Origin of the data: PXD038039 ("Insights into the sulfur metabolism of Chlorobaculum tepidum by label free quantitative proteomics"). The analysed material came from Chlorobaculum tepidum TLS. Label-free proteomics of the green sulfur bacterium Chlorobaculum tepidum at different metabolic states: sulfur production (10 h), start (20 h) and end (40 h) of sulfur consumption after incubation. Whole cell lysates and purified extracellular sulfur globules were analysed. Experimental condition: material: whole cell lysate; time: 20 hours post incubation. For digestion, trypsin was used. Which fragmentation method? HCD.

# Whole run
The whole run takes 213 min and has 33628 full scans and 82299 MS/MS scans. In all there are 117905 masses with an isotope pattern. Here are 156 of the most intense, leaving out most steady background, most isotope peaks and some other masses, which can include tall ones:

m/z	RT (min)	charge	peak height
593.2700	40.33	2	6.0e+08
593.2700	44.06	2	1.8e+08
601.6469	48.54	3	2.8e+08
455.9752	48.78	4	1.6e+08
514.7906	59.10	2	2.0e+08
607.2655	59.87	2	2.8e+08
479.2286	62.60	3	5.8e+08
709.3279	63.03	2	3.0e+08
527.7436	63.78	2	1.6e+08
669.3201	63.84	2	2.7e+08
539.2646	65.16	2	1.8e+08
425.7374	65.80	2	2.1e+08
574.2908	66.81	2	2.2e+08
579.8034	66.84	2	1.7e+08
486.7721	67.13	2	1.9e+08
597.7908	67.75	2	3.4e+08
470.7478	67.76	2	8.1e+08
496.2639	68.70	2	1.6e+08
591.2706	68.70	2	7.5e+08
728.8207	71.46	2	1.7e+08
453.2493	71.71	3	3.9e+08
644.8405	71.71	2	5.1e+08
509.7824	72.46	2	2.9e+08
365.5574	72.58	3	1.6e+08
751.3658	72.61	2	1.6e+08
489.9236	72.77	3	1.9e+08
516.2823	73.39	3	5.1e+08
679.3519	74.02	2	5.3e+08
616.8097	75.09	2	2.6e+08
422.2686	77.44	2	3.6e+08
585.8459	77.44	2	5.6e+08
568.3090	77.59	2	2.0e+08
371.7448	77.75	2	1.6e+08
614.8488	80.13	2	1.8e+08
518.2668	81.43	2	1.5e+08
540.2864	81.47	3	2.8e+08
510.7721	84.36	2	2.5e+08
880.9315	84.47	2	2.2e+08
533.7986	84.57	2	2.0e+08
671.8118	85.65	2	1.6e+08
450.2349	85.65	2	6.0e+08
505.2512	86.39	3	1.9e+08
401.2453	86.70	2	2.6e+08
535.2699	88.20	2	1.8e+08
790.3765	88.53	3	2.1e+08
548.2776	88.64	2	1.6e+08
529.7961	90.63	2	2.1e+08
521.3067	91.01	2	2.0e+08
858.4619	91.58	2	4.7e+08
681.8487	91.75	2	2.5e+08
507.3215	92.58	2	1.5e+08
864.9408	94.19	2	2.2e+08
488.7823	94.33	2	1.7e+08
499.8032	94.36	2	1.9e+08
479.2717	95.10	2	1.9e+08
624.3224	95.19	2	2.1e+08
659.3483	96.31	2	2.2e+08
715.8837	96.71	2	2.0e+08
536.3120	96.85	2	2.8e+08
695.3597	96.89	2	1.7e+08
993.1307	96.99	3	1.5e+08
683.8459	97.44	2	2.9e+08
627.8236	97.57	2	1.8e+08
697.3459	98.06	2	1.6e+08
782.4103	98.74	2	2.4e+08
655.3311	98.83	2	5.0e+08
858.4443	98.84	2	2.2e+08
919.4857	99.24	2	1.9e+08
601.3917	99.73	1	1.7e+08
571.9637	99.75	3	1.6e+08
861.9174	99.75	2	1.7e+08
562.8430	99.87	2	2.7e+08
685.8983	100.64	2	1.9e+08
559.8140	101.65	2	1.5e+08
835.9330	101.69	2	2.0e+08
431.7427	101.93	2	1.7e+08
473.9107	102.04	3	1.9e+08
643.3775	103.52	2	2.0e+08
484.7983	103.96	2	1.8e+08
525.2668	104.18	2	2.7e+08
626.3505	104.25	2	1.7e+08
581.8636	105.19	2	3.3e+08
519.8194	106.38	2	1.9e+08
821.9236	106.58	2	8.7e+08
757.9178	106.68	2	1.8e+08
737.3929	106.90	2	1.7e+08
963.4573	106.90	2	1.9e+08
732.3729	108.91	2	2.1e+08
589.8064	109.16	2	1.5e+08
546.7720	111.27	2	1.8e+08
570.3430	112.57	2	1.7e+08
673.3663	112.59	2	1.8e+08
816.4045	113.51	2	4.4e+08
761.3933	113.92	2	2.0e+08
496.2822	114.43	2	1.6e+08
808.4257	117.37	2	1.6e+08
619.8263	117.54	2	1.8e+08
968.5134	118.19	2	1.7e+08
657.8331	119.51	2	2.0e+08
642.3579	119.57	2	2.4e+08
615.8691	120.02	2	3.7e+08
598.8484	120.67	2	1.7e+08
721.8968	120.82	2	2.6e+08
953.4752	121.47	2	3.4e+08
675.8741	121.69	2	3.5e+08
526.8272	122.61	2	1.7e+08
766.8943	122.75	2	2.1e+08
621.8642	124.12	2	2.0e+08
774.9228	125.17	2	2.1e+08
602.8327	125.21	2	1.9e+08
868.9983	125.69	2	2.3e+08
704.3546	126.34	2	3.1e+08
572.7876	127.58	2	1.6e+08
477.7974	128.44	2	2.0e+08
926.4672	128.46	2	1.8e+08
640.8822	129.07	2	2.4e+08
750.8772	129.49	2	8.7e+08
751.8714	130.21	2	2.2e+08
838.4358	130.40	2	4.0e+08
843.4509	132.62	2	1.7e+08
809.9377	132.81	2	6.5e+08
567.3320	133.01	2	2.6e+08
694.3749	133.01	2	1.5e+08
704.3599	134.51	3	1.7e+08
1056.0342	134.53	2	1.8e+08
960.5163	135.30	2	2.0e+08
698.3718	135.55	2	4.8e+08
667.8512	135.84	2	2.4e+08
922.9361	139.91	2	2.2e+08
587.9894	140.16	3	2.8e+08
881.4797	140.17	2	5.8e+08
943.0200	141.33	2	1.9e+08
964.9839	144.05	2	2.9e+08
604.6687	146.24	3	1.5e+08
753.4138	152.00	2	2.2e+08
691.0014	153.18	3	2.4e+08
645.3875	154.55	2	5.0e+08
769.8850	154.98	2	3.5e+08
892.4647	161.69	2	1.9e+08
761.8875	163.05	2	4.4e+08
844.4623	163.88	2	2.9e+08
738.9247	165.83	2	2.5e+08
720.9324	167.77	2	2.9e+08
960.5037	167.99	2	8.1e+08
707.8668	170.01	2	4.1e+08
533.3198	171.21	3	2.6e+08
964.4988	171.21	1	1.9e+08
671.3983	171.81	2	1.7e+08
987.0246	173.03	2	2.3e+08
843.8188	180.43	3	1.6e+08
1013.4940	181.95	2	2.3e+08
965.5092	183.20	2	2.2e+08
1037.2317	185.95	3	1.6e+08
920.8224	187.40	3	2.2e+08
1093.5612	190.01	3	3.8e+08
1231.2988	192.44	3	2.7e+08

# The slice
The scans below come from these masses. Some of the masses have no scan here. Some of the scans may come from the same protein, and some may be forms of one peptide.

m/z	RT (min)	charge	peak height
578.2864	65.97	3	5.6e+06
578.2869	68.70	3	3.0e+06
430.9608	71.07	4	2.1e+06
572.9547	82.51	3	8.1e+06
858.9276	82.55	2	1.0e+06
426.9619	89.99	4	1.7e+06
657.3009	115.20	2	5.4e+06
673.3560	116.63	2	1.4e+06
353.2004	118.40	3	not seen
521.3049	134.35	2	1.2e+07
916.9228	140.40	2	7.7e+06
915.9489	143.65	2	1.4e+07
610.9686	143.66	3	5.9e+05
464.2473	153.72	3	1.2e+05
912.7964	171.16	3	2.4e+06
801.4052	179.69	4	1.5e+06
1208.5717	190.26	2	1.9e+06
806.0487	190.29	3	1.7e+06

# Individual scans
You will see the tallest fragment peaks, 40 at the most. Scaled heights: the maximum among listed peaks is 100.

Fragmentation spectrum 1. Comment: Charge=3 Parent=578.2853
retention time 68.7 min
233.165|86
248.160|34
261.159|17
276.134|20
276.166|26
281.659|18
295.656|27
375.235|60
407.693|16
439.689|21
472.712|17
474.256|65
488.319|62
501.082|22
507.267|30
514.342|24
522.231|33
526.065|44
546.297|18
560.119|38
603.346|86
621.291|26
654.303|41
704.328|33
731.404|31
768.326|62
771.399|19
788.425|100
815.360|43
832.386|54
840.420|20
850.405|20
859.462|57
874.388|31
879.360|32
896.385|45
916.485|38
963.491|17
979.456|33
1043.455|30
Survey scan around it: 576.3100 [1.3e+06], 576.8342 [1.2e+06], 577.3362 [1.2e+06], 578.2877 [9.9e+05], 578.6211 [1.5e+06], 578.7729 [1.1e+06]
Shortlist: {"IAHNAM(+15.99)YGAGQDIVTR": "99%"}
Peak identities: y2 = 276.166 | y3 = 375.235 | y4 = 488.319 | y5 = 603.346 | y6 = 731.404 | y7 = 788.425 | y8 = 859.462 | y9 = 916.485 | b5 = 507.267 | b6 = 654.303 | b8 = 874.388 | y7-NH3 = 771.399
Likely also present: IFQM(+15.99)M(+15.99)PETK, 2+, precursor 578.77. Ions: y2 = 248.160 | b2 = 261.159 | y4 = 474.256 | y5 = 621.291 | y6 = 768.326 | y7 = 896.385 | y8 = 1043.455

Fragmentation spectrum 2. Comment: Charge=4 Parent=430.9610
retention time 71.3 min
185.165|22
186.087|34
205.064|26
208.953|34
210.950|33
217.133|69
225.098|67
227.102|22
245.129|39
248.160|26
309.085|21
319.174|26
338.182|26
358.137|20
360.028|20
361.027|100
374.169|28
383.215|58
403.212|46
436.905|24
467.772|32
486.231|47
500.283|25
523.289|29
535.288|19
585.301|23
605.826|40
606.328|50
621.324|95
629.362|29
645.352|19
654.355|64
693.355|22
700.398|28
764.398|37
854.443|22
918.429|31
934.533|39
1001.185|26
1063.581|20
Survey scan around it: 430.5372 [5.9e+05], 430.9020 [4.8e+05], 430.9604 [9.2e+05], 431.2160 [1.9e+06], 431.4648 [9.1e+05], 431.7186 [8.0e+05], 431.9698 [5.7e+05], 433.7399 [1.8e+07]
Shortlist: {"IGM(+15.99)LDEKGEFVDSHK": "60%"}
Peak identities: y4 = 486.231 | y5 = 585.301 | y8 = 918.429

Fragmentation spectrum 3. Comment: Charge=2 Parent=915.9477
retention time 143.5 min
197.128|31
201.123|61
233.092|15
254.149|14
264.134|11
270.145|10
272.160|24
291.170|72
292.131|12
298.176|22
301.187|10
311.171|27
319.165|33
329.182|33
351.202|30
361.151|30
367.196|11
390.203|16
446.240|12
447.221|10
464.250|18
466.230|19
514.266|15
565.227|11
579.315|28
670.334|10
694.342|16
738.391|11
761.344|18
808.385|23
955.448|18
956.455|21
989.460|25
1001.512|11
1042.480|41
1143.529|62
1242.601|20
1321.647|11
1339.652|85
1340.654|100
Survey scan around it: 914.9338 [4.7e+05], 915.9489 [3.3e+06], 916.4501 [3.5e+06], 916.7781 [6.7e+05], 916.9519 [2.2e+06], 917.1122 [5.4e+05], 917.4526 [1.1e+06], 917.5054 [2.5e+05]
Shortlist: {"SIAGYPVTSFNDLDGFK": "99%"}
Peak identities: y3 = 351.202 | y4 = 466.230 | y5 = 579.315 | y6 = 694.342 | y7 = 808.385 | y8 = 955.448 | y9 = 1042.480 | y10 = 1143.529 | y11 = 1242.601 | y12 = 1339.652 | y12(2+) = 670.334 | b2 = 201.123 | b3 = 272.160 | b4 = 329.182 | y12-H2O = 1321.647 | b3-H2O = 254.149 | b4-H2O = 311.171 | a4 = 301.187 | internal PV = 197.128 | internal AGY = 292.131 | internal PVT = 298.176 | y8 M+1 = 956.455 | y12 M+1 = 1340.654

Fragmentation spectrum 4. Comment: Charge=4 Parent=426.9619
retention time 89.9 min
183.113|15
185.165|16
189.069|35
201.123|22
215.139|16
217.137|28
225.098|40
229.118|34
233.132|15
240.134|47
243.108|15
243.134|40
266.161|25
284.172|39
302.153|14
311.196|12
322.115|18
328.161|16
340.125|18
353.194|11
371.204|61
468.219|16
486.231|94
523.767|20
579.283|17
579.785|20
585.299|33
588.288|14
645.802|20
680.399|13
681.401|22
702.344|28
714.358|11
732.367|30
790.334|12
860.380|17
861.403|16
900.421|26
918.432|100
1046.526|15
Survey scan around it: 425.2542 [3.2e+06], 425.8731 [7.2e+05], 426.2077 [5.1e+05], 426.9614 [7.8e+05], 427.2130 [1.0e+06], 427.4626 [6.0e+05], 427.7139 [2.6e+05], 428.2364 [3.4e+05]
Shortlist: {"IGMLDEKGEFVDSHK": "99%"}
Peak identities: y2 = 284.172 | y3 = 371.204 | y4 = 486.231 | y5 = 585.299 | y6 = 732.367 | y7 = 861.403 | y8 = 918.432 | y9 = 1046.526 | y9(2+) = 523.767 | y10(2+) = 588.288 | y11(2+) = 645.802 | y12(2+) = 702.344 | b3 = 302.153 | y2-H2O = 266.161 | y3-H2O = 353.194 | y4-H2O = 468.219 | y6-H2O = 714.358 | y8-H2O = 900.421 | y10-H2O(2+) = 579.283 | internal GM = 189.069 | internal LD-CO = 201.123 | internal SH = 225.098 | internal LD = 229.118 | internal DSH-H2O = 322.115 | internal DSH = 340.125 | y10-H2O(2+) M+1 = 579.785

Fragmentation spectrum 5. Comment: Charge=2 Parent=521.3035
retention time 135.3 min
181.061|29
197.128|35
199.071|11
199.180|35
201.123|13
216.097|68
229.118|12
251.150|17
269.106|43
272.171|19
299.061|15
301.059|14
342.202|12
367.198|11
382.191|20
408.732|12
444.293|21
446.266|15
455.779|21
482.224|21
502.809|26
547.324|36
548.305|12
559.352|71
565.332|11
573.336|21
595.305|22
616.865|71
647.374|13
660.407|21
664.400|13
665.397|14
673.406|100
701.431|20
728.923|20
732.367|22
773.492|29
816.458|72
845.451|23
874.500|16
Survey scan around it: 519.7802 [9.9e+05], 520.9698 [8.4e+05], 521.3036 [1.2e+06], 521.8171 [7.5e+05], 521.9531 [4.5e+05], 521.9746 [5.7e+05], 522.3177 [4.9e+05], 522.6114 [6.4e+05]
Shortlist: {"MHLLPVGFK": "90%"}
Peak identities: y5 = 547.324 | y6 = 660.407 | y7 = 773.492 | y8(2+) = 455.779 | b2 = 269.106 | b3 = 382.191

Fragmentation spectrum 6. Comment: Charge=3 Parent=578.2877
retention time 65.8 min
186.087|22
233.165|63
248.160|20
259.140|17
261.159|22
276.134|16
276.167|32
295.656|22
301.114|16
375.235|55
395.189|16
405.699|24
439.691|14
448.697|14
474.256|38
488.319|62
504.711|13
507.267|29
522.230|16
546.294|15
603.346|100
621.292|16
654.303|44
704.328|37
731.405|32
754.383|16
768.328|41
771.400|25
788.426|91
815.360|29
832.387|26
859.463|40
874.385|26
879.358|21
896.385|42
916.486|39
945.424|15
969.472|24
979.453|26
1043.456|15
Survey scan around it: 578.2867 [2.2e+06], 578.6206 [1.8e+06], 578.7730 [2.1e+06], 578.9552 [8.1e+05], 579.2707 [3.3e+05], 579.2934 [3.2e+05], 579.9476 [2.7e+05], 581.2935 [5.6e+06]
The same precursor as scan 1, but 3 min earlier. Recurring here: scan 1's y2, y3, y4, y5, y6, y7, y8 and y9.
Shortlist: {"IAHNAM(+15.99)YGAGQDIVTR": "99%"}
Peak identities: y2 = 276.167 | y3 = 375.235 | y4 = 488.319 | y5 = 603.346 | y6 = 731.405 | y7 = 788.426 | y8 = 859.463 | y9 = 916.486 | b5 = 507.267 | b6 = 654.303 | b8 = 874.385 | b9 = 945.424 | y2-NH3 = 259.140 | y7-NH3 = 771.400 | internal NA = 186.087 | internal GQD = 301.114
Likely also present: IFQM(+15.99)M(+15.99)PETK, 2+, precursor 578.77. Ions: y2 = 248.160 | b2 = 261.159 | y4 = 474.256 | y5 = 621.292 | y6 = 768.328 | y7 = 896.385 | y8 = 1043.456

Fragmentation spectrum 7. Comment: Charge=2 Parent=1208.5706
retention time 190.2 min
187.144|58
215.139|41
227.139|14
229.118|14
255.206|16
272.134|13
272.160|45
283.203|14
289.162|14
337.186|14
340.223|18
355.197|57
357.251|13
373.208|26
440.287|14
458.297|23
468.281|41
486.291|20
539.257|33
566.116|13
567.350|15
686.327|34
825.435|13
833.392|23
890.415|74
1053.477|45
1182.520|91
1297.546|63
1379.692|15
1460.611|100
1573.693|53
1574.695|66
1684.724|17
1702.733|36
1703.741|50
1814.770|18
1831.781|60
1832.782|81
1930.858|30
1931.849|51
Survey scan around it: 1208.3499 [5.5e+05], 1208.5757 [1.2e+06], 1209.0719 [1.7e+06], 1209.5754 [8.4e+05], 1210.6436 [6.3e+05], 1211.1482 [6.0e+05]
Shortlist: {"TLTGLVEELYDEYGFFSYNR": "99%"}
Peak identities: y2 = 289.162 | y4 = 539.257 | y5 = 686.327 | y6 = 833.392 | y7 = 890.415 | y8 = 1053.477 | y9 = 1182.520 | y10 = 1297.546 | y11 = 1460.611 | y12 = 1573.693 | y13 = 1702.733 | y14 = 1831.781 | y15 = 1930.858 | b2 = 215.139 | b4 = 373.208 | b5 = 486.291 | y2-NH3 = 272.134 | y13-H2O = 1684.724 | b4-H2O = 355.197 | b5-H2O = 468.281 | b6-H2O = 567.350 | b8-H2O = 825.435 | a2 = 187.144 | a5 = 458.297 | internal VE = 229.118 | internal LTG = 272.160 | y12 M+1 = 1574.695 | y13 M+1 = 1703.741 | y14 M+1 = 1832.782 | y15 M+1 = 1931.849

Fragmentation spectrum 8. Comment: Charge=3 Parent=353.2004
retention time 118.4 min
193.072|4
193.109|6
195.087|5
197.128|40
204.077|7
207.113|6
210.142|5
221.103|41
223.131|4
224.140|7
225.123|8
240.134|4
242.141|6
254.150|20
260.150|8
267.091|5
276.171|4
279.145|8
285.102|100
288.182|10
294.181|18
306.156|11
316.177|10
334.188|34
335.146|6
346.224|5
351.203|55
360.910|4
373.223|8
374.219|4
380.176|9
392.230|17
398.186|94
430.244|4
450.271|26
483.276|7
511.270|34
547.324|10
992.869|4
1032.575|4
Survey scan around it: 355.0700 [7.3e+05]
Against scan 5, this peptide measures about 15.99 Da heavier. The peaks in common include scan 5's y5. Moved by the same mass: scan 5's b2 to 285.102, b3 to 398.186.
Shortlist: {"M(+15.99)HLLPVGFK": "99%"}
Peak identities: y2 = 294.181 | y3 = 351.203 | y4 = 450.271 | y5 = 547.324 | b2 = 285.102 | b3 = 398.186 | b4 = 511.270 | y2-H2O = 276.171 | b2-CH4SO = 221.103 | b2-H2O = 267.091 | b3-CH4SO = 334.188 | b3-H2O = 380.176 | a4 = 483.276 | internal PV = 197.128 | internal PVG = 254.150

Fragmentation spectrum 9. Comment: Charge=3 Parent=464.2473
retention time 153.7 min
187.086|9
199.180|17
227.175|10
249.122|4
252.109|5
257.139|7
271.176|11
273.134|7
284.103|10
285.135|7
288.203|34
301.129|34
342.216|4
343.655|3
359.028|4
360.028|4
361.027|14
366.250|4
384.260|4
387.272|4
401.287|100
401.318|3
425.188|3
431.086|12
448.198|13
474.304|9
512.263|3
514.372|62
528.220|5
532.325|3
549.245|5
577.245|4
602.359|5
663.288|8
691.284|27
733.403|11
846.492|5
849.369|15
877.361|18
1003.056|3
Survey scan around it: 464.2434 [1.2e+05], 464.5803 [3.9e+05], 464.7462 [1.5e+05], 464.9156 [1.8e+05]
Shortlist: {"YHFEGGWLLIR": "99%"}
Peak identities: y2 = 288.203 | y3 = 401.287 | y4 = 514.372 | b2 = 301.129 | b3 = 448.198 | b4 = 577.245 | b6 = 691.284 | b7 = 877.361 | y2-NH3 = 271.176 | y3-NH3 = 384.260 | y5-NH3(2+) = 342.216 | a2 = 273.134 | a4 = 549.245 | a6 = 663.288 | a7 = 849.369 | internal LL-CO = 199.180 | internal LL = 227.175 | internal HF-CO = 257.139 | internal HF = 285.135
Likely also present: FFNHLMQSIVR, 3+, precursor 464.58. Ions: y3 = 387.272 | y4 = 474.304 | y5 = 602.359 | y6 = 733.403 | y7 = 846.492

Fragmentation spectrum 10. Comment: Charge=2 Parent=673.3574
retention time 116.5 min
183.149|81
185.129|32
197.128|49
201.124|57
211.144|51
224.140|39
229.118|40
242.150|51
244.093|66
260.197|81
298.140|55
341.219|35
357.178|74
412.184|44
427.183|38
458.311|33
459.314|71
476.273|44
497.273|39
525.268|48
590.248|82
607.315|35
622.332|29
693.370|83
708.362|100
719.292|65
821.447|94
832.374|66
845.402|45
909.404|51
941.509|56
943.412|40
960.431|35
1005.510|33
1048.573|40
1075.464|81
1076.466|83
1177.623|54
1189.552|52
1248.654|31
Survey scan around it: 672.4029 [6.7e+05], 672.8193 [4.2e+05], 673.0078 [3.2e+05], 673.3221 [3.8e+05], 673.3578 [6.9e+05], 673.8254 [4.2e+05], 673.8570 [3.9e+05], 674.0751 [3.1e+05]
Shortlist: {"PAENLITMTDIK": "99%"}
Peak identities: y2 = 260.197 | y4 = 476.273 | y5 = 607.315 | y6 = 708.362 | y7 = 821.447 | y9 = 1048.573 | y10 = 1177.623 | y11 = 1248.654 | b3 = 298.140 | b4 = 412.184 | b5 = 525.268 | a5 = 497.273 | internal NLI = 341.219 | internal ENL = 357.178

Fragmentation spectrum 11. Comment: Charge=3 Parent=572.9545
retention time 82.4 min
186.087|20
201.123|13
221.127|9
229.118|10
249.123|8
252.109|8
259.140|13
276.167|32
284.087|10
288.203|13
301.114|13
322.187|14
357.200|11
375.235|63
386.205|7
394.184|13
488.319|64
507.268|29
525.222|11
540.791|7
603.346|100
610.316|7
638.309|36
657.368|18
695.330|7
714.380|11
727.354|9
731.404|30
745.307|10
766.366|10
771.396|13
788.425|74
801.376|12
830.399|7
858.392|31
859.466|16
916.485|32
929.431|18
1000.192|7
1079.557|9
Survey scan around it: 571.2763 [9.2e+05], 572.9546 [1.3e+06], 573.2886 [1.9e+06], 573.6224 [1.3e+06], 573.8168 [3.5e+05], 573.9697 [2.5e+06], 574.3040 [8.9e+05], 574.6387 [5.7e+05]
Compared with scan 1, the neutral mass is about 15.99 Da lighter. The peaks in common include that scan's y2, y3, y4, y5, y6, y7, y8 and y9. Shifted by that mass: scan 1's b6 to 638.309, b8 to 858.392.
Shortlist: {"IAHNAMYGAGQDIVTR": "99%"}
Peak identities: y2 = 276.167 | y3 = 375.235 | y4 = 488.319 | y5 = 603.346 | y6 = 731.404 | y7 = 788.425 | y8 = 859.466 | y9 = 916.485 | y10 = 1079.557 | b3 = 322.187 | b5 = 507.268 | b6 = 638.309 | b7 = 801.376 | b8 = 858.392 | b9 = 929.431 | y2-NH3 = 259.140 | y6-NH3 = 714.380 | y6-H2O(2+) = 357.200 | y7-NH3 = 771.396 | y7-NH3(2+) = 386.205 | a6 = 610.316 | a8 = 830.399 | internal NA = 186.087 | internal VT = 201.123 | internal DI = 229.118 | internal HN = 252.109 | internal GQD = 301.114 | internal AHNA = 394.184

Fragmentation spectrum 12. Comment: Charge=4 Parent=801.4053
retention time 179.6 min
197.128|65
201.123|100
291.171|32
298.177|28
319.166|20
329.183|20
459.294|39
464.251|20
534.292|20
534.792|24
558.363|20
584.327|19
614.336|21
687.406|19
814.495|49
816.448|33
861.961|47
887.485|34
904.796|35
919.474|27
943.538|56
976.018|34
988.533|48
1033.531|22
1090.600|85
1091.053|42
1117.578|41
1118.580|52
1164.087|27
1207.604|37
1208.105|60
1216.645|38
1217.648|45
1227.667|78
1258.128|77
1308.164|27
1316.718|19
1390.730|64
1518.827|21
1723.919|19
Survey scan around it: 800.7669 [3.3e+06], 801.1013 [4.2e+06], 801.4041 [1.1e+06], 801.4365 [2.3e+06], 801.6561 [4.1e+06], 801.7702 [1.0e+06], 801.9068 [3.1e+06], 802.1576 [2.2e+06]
Shortlist: {"SIAGYPVTSFNDLDGFKYHFEGGWLLIR": "99%"}
Peak identities: y7 = 814.495 | y8 = 943.538 | y9 = 1090.600 | y10 = 1227.667 | y10(2+) = 614.336 | y11 = 1390.730 | y11(3+) = 464.251 | y12 = 1518.827 | y14(2+) = 861.961 | y15(2+) = 919.474 | y16(2+) = 976.018 | y17(2+) = 1033.531 | y19(2+) = 1164.087 | y20(2+) = 1207.604 | y21(2+) = 1258.128 | b2 = 201.123 | b4 = 329.183 | internal PV = 197.128 | internal PVT = 298.177 | y20(2+) M+1 = 1208.105
Likely also present: QKKEELESIVVETAEEVAQLK, 3+, precursor 800.77. Ions: y4 = 459.294 | y5 = 558.363 | y6 = 687.406 | y7 = 816.448 | y8 = 887.485 | y9 = 988.533 | y10 = 1117.578 | y11 = 1216.645

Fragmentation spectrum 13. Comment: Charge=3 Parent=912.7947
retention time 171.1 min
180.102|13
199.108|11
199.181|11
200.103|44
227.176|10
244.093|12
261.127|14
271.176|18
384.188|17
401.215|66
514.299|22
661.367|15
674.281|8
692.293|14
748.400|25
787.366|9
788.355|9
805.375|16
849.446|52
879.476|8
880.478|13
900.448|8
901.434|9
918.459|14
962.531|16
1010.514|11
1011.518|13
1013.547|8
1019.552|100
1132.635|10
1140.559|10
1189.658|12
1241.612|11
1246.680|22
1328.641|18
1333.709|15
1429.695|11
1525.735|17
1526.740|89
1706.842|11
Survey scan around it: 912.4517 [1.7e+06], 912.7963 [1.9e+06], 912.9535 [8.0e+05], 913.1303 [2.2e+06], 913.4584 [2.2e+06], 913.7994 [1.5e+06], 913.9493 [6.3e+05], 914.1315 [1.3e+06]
Shortlist: {"LM(+15.99)TTNDILIGGEESGGIGITSFLPER": "99%"}
Peak identities: y3 = 401.215 | y4 = 514.299 | y5 = 661.367 | y6 = 748.400 | y7 = 849.446 | y8 = 962.531 | y9 = 1019.552 | y10 = 1132.635 | y11 = 1189.658 | y12 = 1246.680 | y13 = 1333.709 | b2 = 261.127 | b6 = 692.293 | b7 = 805.375 | b8 = 918.459 | y3-NH3 = 384.188 | b6-H2O = 674.281 | b7-H2O = 787.366 | b7-NH3 = 788.355 | b8-H2O = 900.448 | b8-NH3 = 901.434 | internal IL-CO = 199.181 | internal IL = 227.176 | internal GGE = 244.093

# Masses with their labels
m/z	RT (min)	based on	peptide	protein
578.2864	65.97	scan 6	IAHNAM(+15.99)YGAGQDIVTR	Phosphoglucomutase/phosphomannomutase family protein (Q8KFP3)
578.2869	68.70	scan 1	IAHNAM(+15.99)YGAGQDIVTR	Phosphoglucomutase/phosphomannomutase family protein (Q8KFP3)
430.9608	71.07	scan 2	IGM(+15.99)LDEKGEFVDSHK (uncertain)	Phosphoglucomutase/phosphomannomutase family protein (Q8KFP3), if the peptide is right
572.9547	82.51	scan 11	IAHNAMYGAGQDIVTR	Phosphoglucomutase/phosphomannomutase family protein (Q8KFP3)
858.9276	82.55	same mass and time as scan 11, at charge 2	IAHNAMYGAGQDIVTR	Phosphoglucomutase/phosphomannomutase family protein (Q8KFP3)
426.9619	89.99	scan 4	IGMLDEKGEFVDSHK	Phosphoglucomutase/phosphomannomutase family protein (Q8KFP3)
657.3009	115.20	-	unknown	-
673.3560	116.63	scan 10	PAENLITMTDIK	Phosphoglucomutase/phosphomannomutase family protein (Q8KFP3)
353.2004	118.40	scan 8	M(+15.99)HLLPVGFK	Phosphoglucomutase/phosphomannomutase family protein (Q8KFP3)
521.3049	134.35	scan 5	MHLLPVGFK	Phosphoglucomutase/phosphomannomutase family protein (Q8KFP3)
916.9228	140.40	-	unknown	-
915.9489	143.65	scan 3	SIAGYPVTSFNDLDGFK	Phosphoglucomutase/phosphomannomutase family protein (Q8KFP3)
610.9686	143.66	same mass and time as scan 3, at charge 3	SIAGYPVTSFNDLDGFK	Phosphoglucomutase/phosphomannomutase family protein (Q8KFP3)
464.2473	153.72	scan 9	YHFEGGWLLIR	Phosphoglucomutase/phosphomannomutase family protein (Q8KFP3)
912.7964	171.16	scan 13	LM(+15.99)TTNDILIGGEESGGIGITSFLPER	Phosphoglucomutase/phosphomannomutase family protein (Q8KFP3)
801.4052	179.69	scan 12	SIAGYPVTSFNDLDGFKYHFEGGWLLIR	Phosphoglucomutase/phosphomannomutase family protein (Q8KFP3)
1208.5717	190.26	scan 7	TLTGLVEELYDEYGFFSYNR	Phosphoglucomutase/phosphomannomutase family protein (Q8KFP3)
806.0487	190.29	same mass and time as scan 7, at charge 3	TLTGLVEELYDEYGFFSYNR	Phosphoglucomutase/phosphomannomutase family protein (Q8KFP3)

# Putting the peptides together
- Scans 1, 3, 4, 5, 6, 7, 8, 9, 10, 11, 12 and 13: 9 peptides of Phosphoglucomutase/phosphomannomutase family protein (CT0279, Q8KFP3). These scans cover residues 144-155, 178-193, 248-262, 302-310, 315-340, 359-378 and 402-429 of its 460 residues. Scan 2 may belong here too.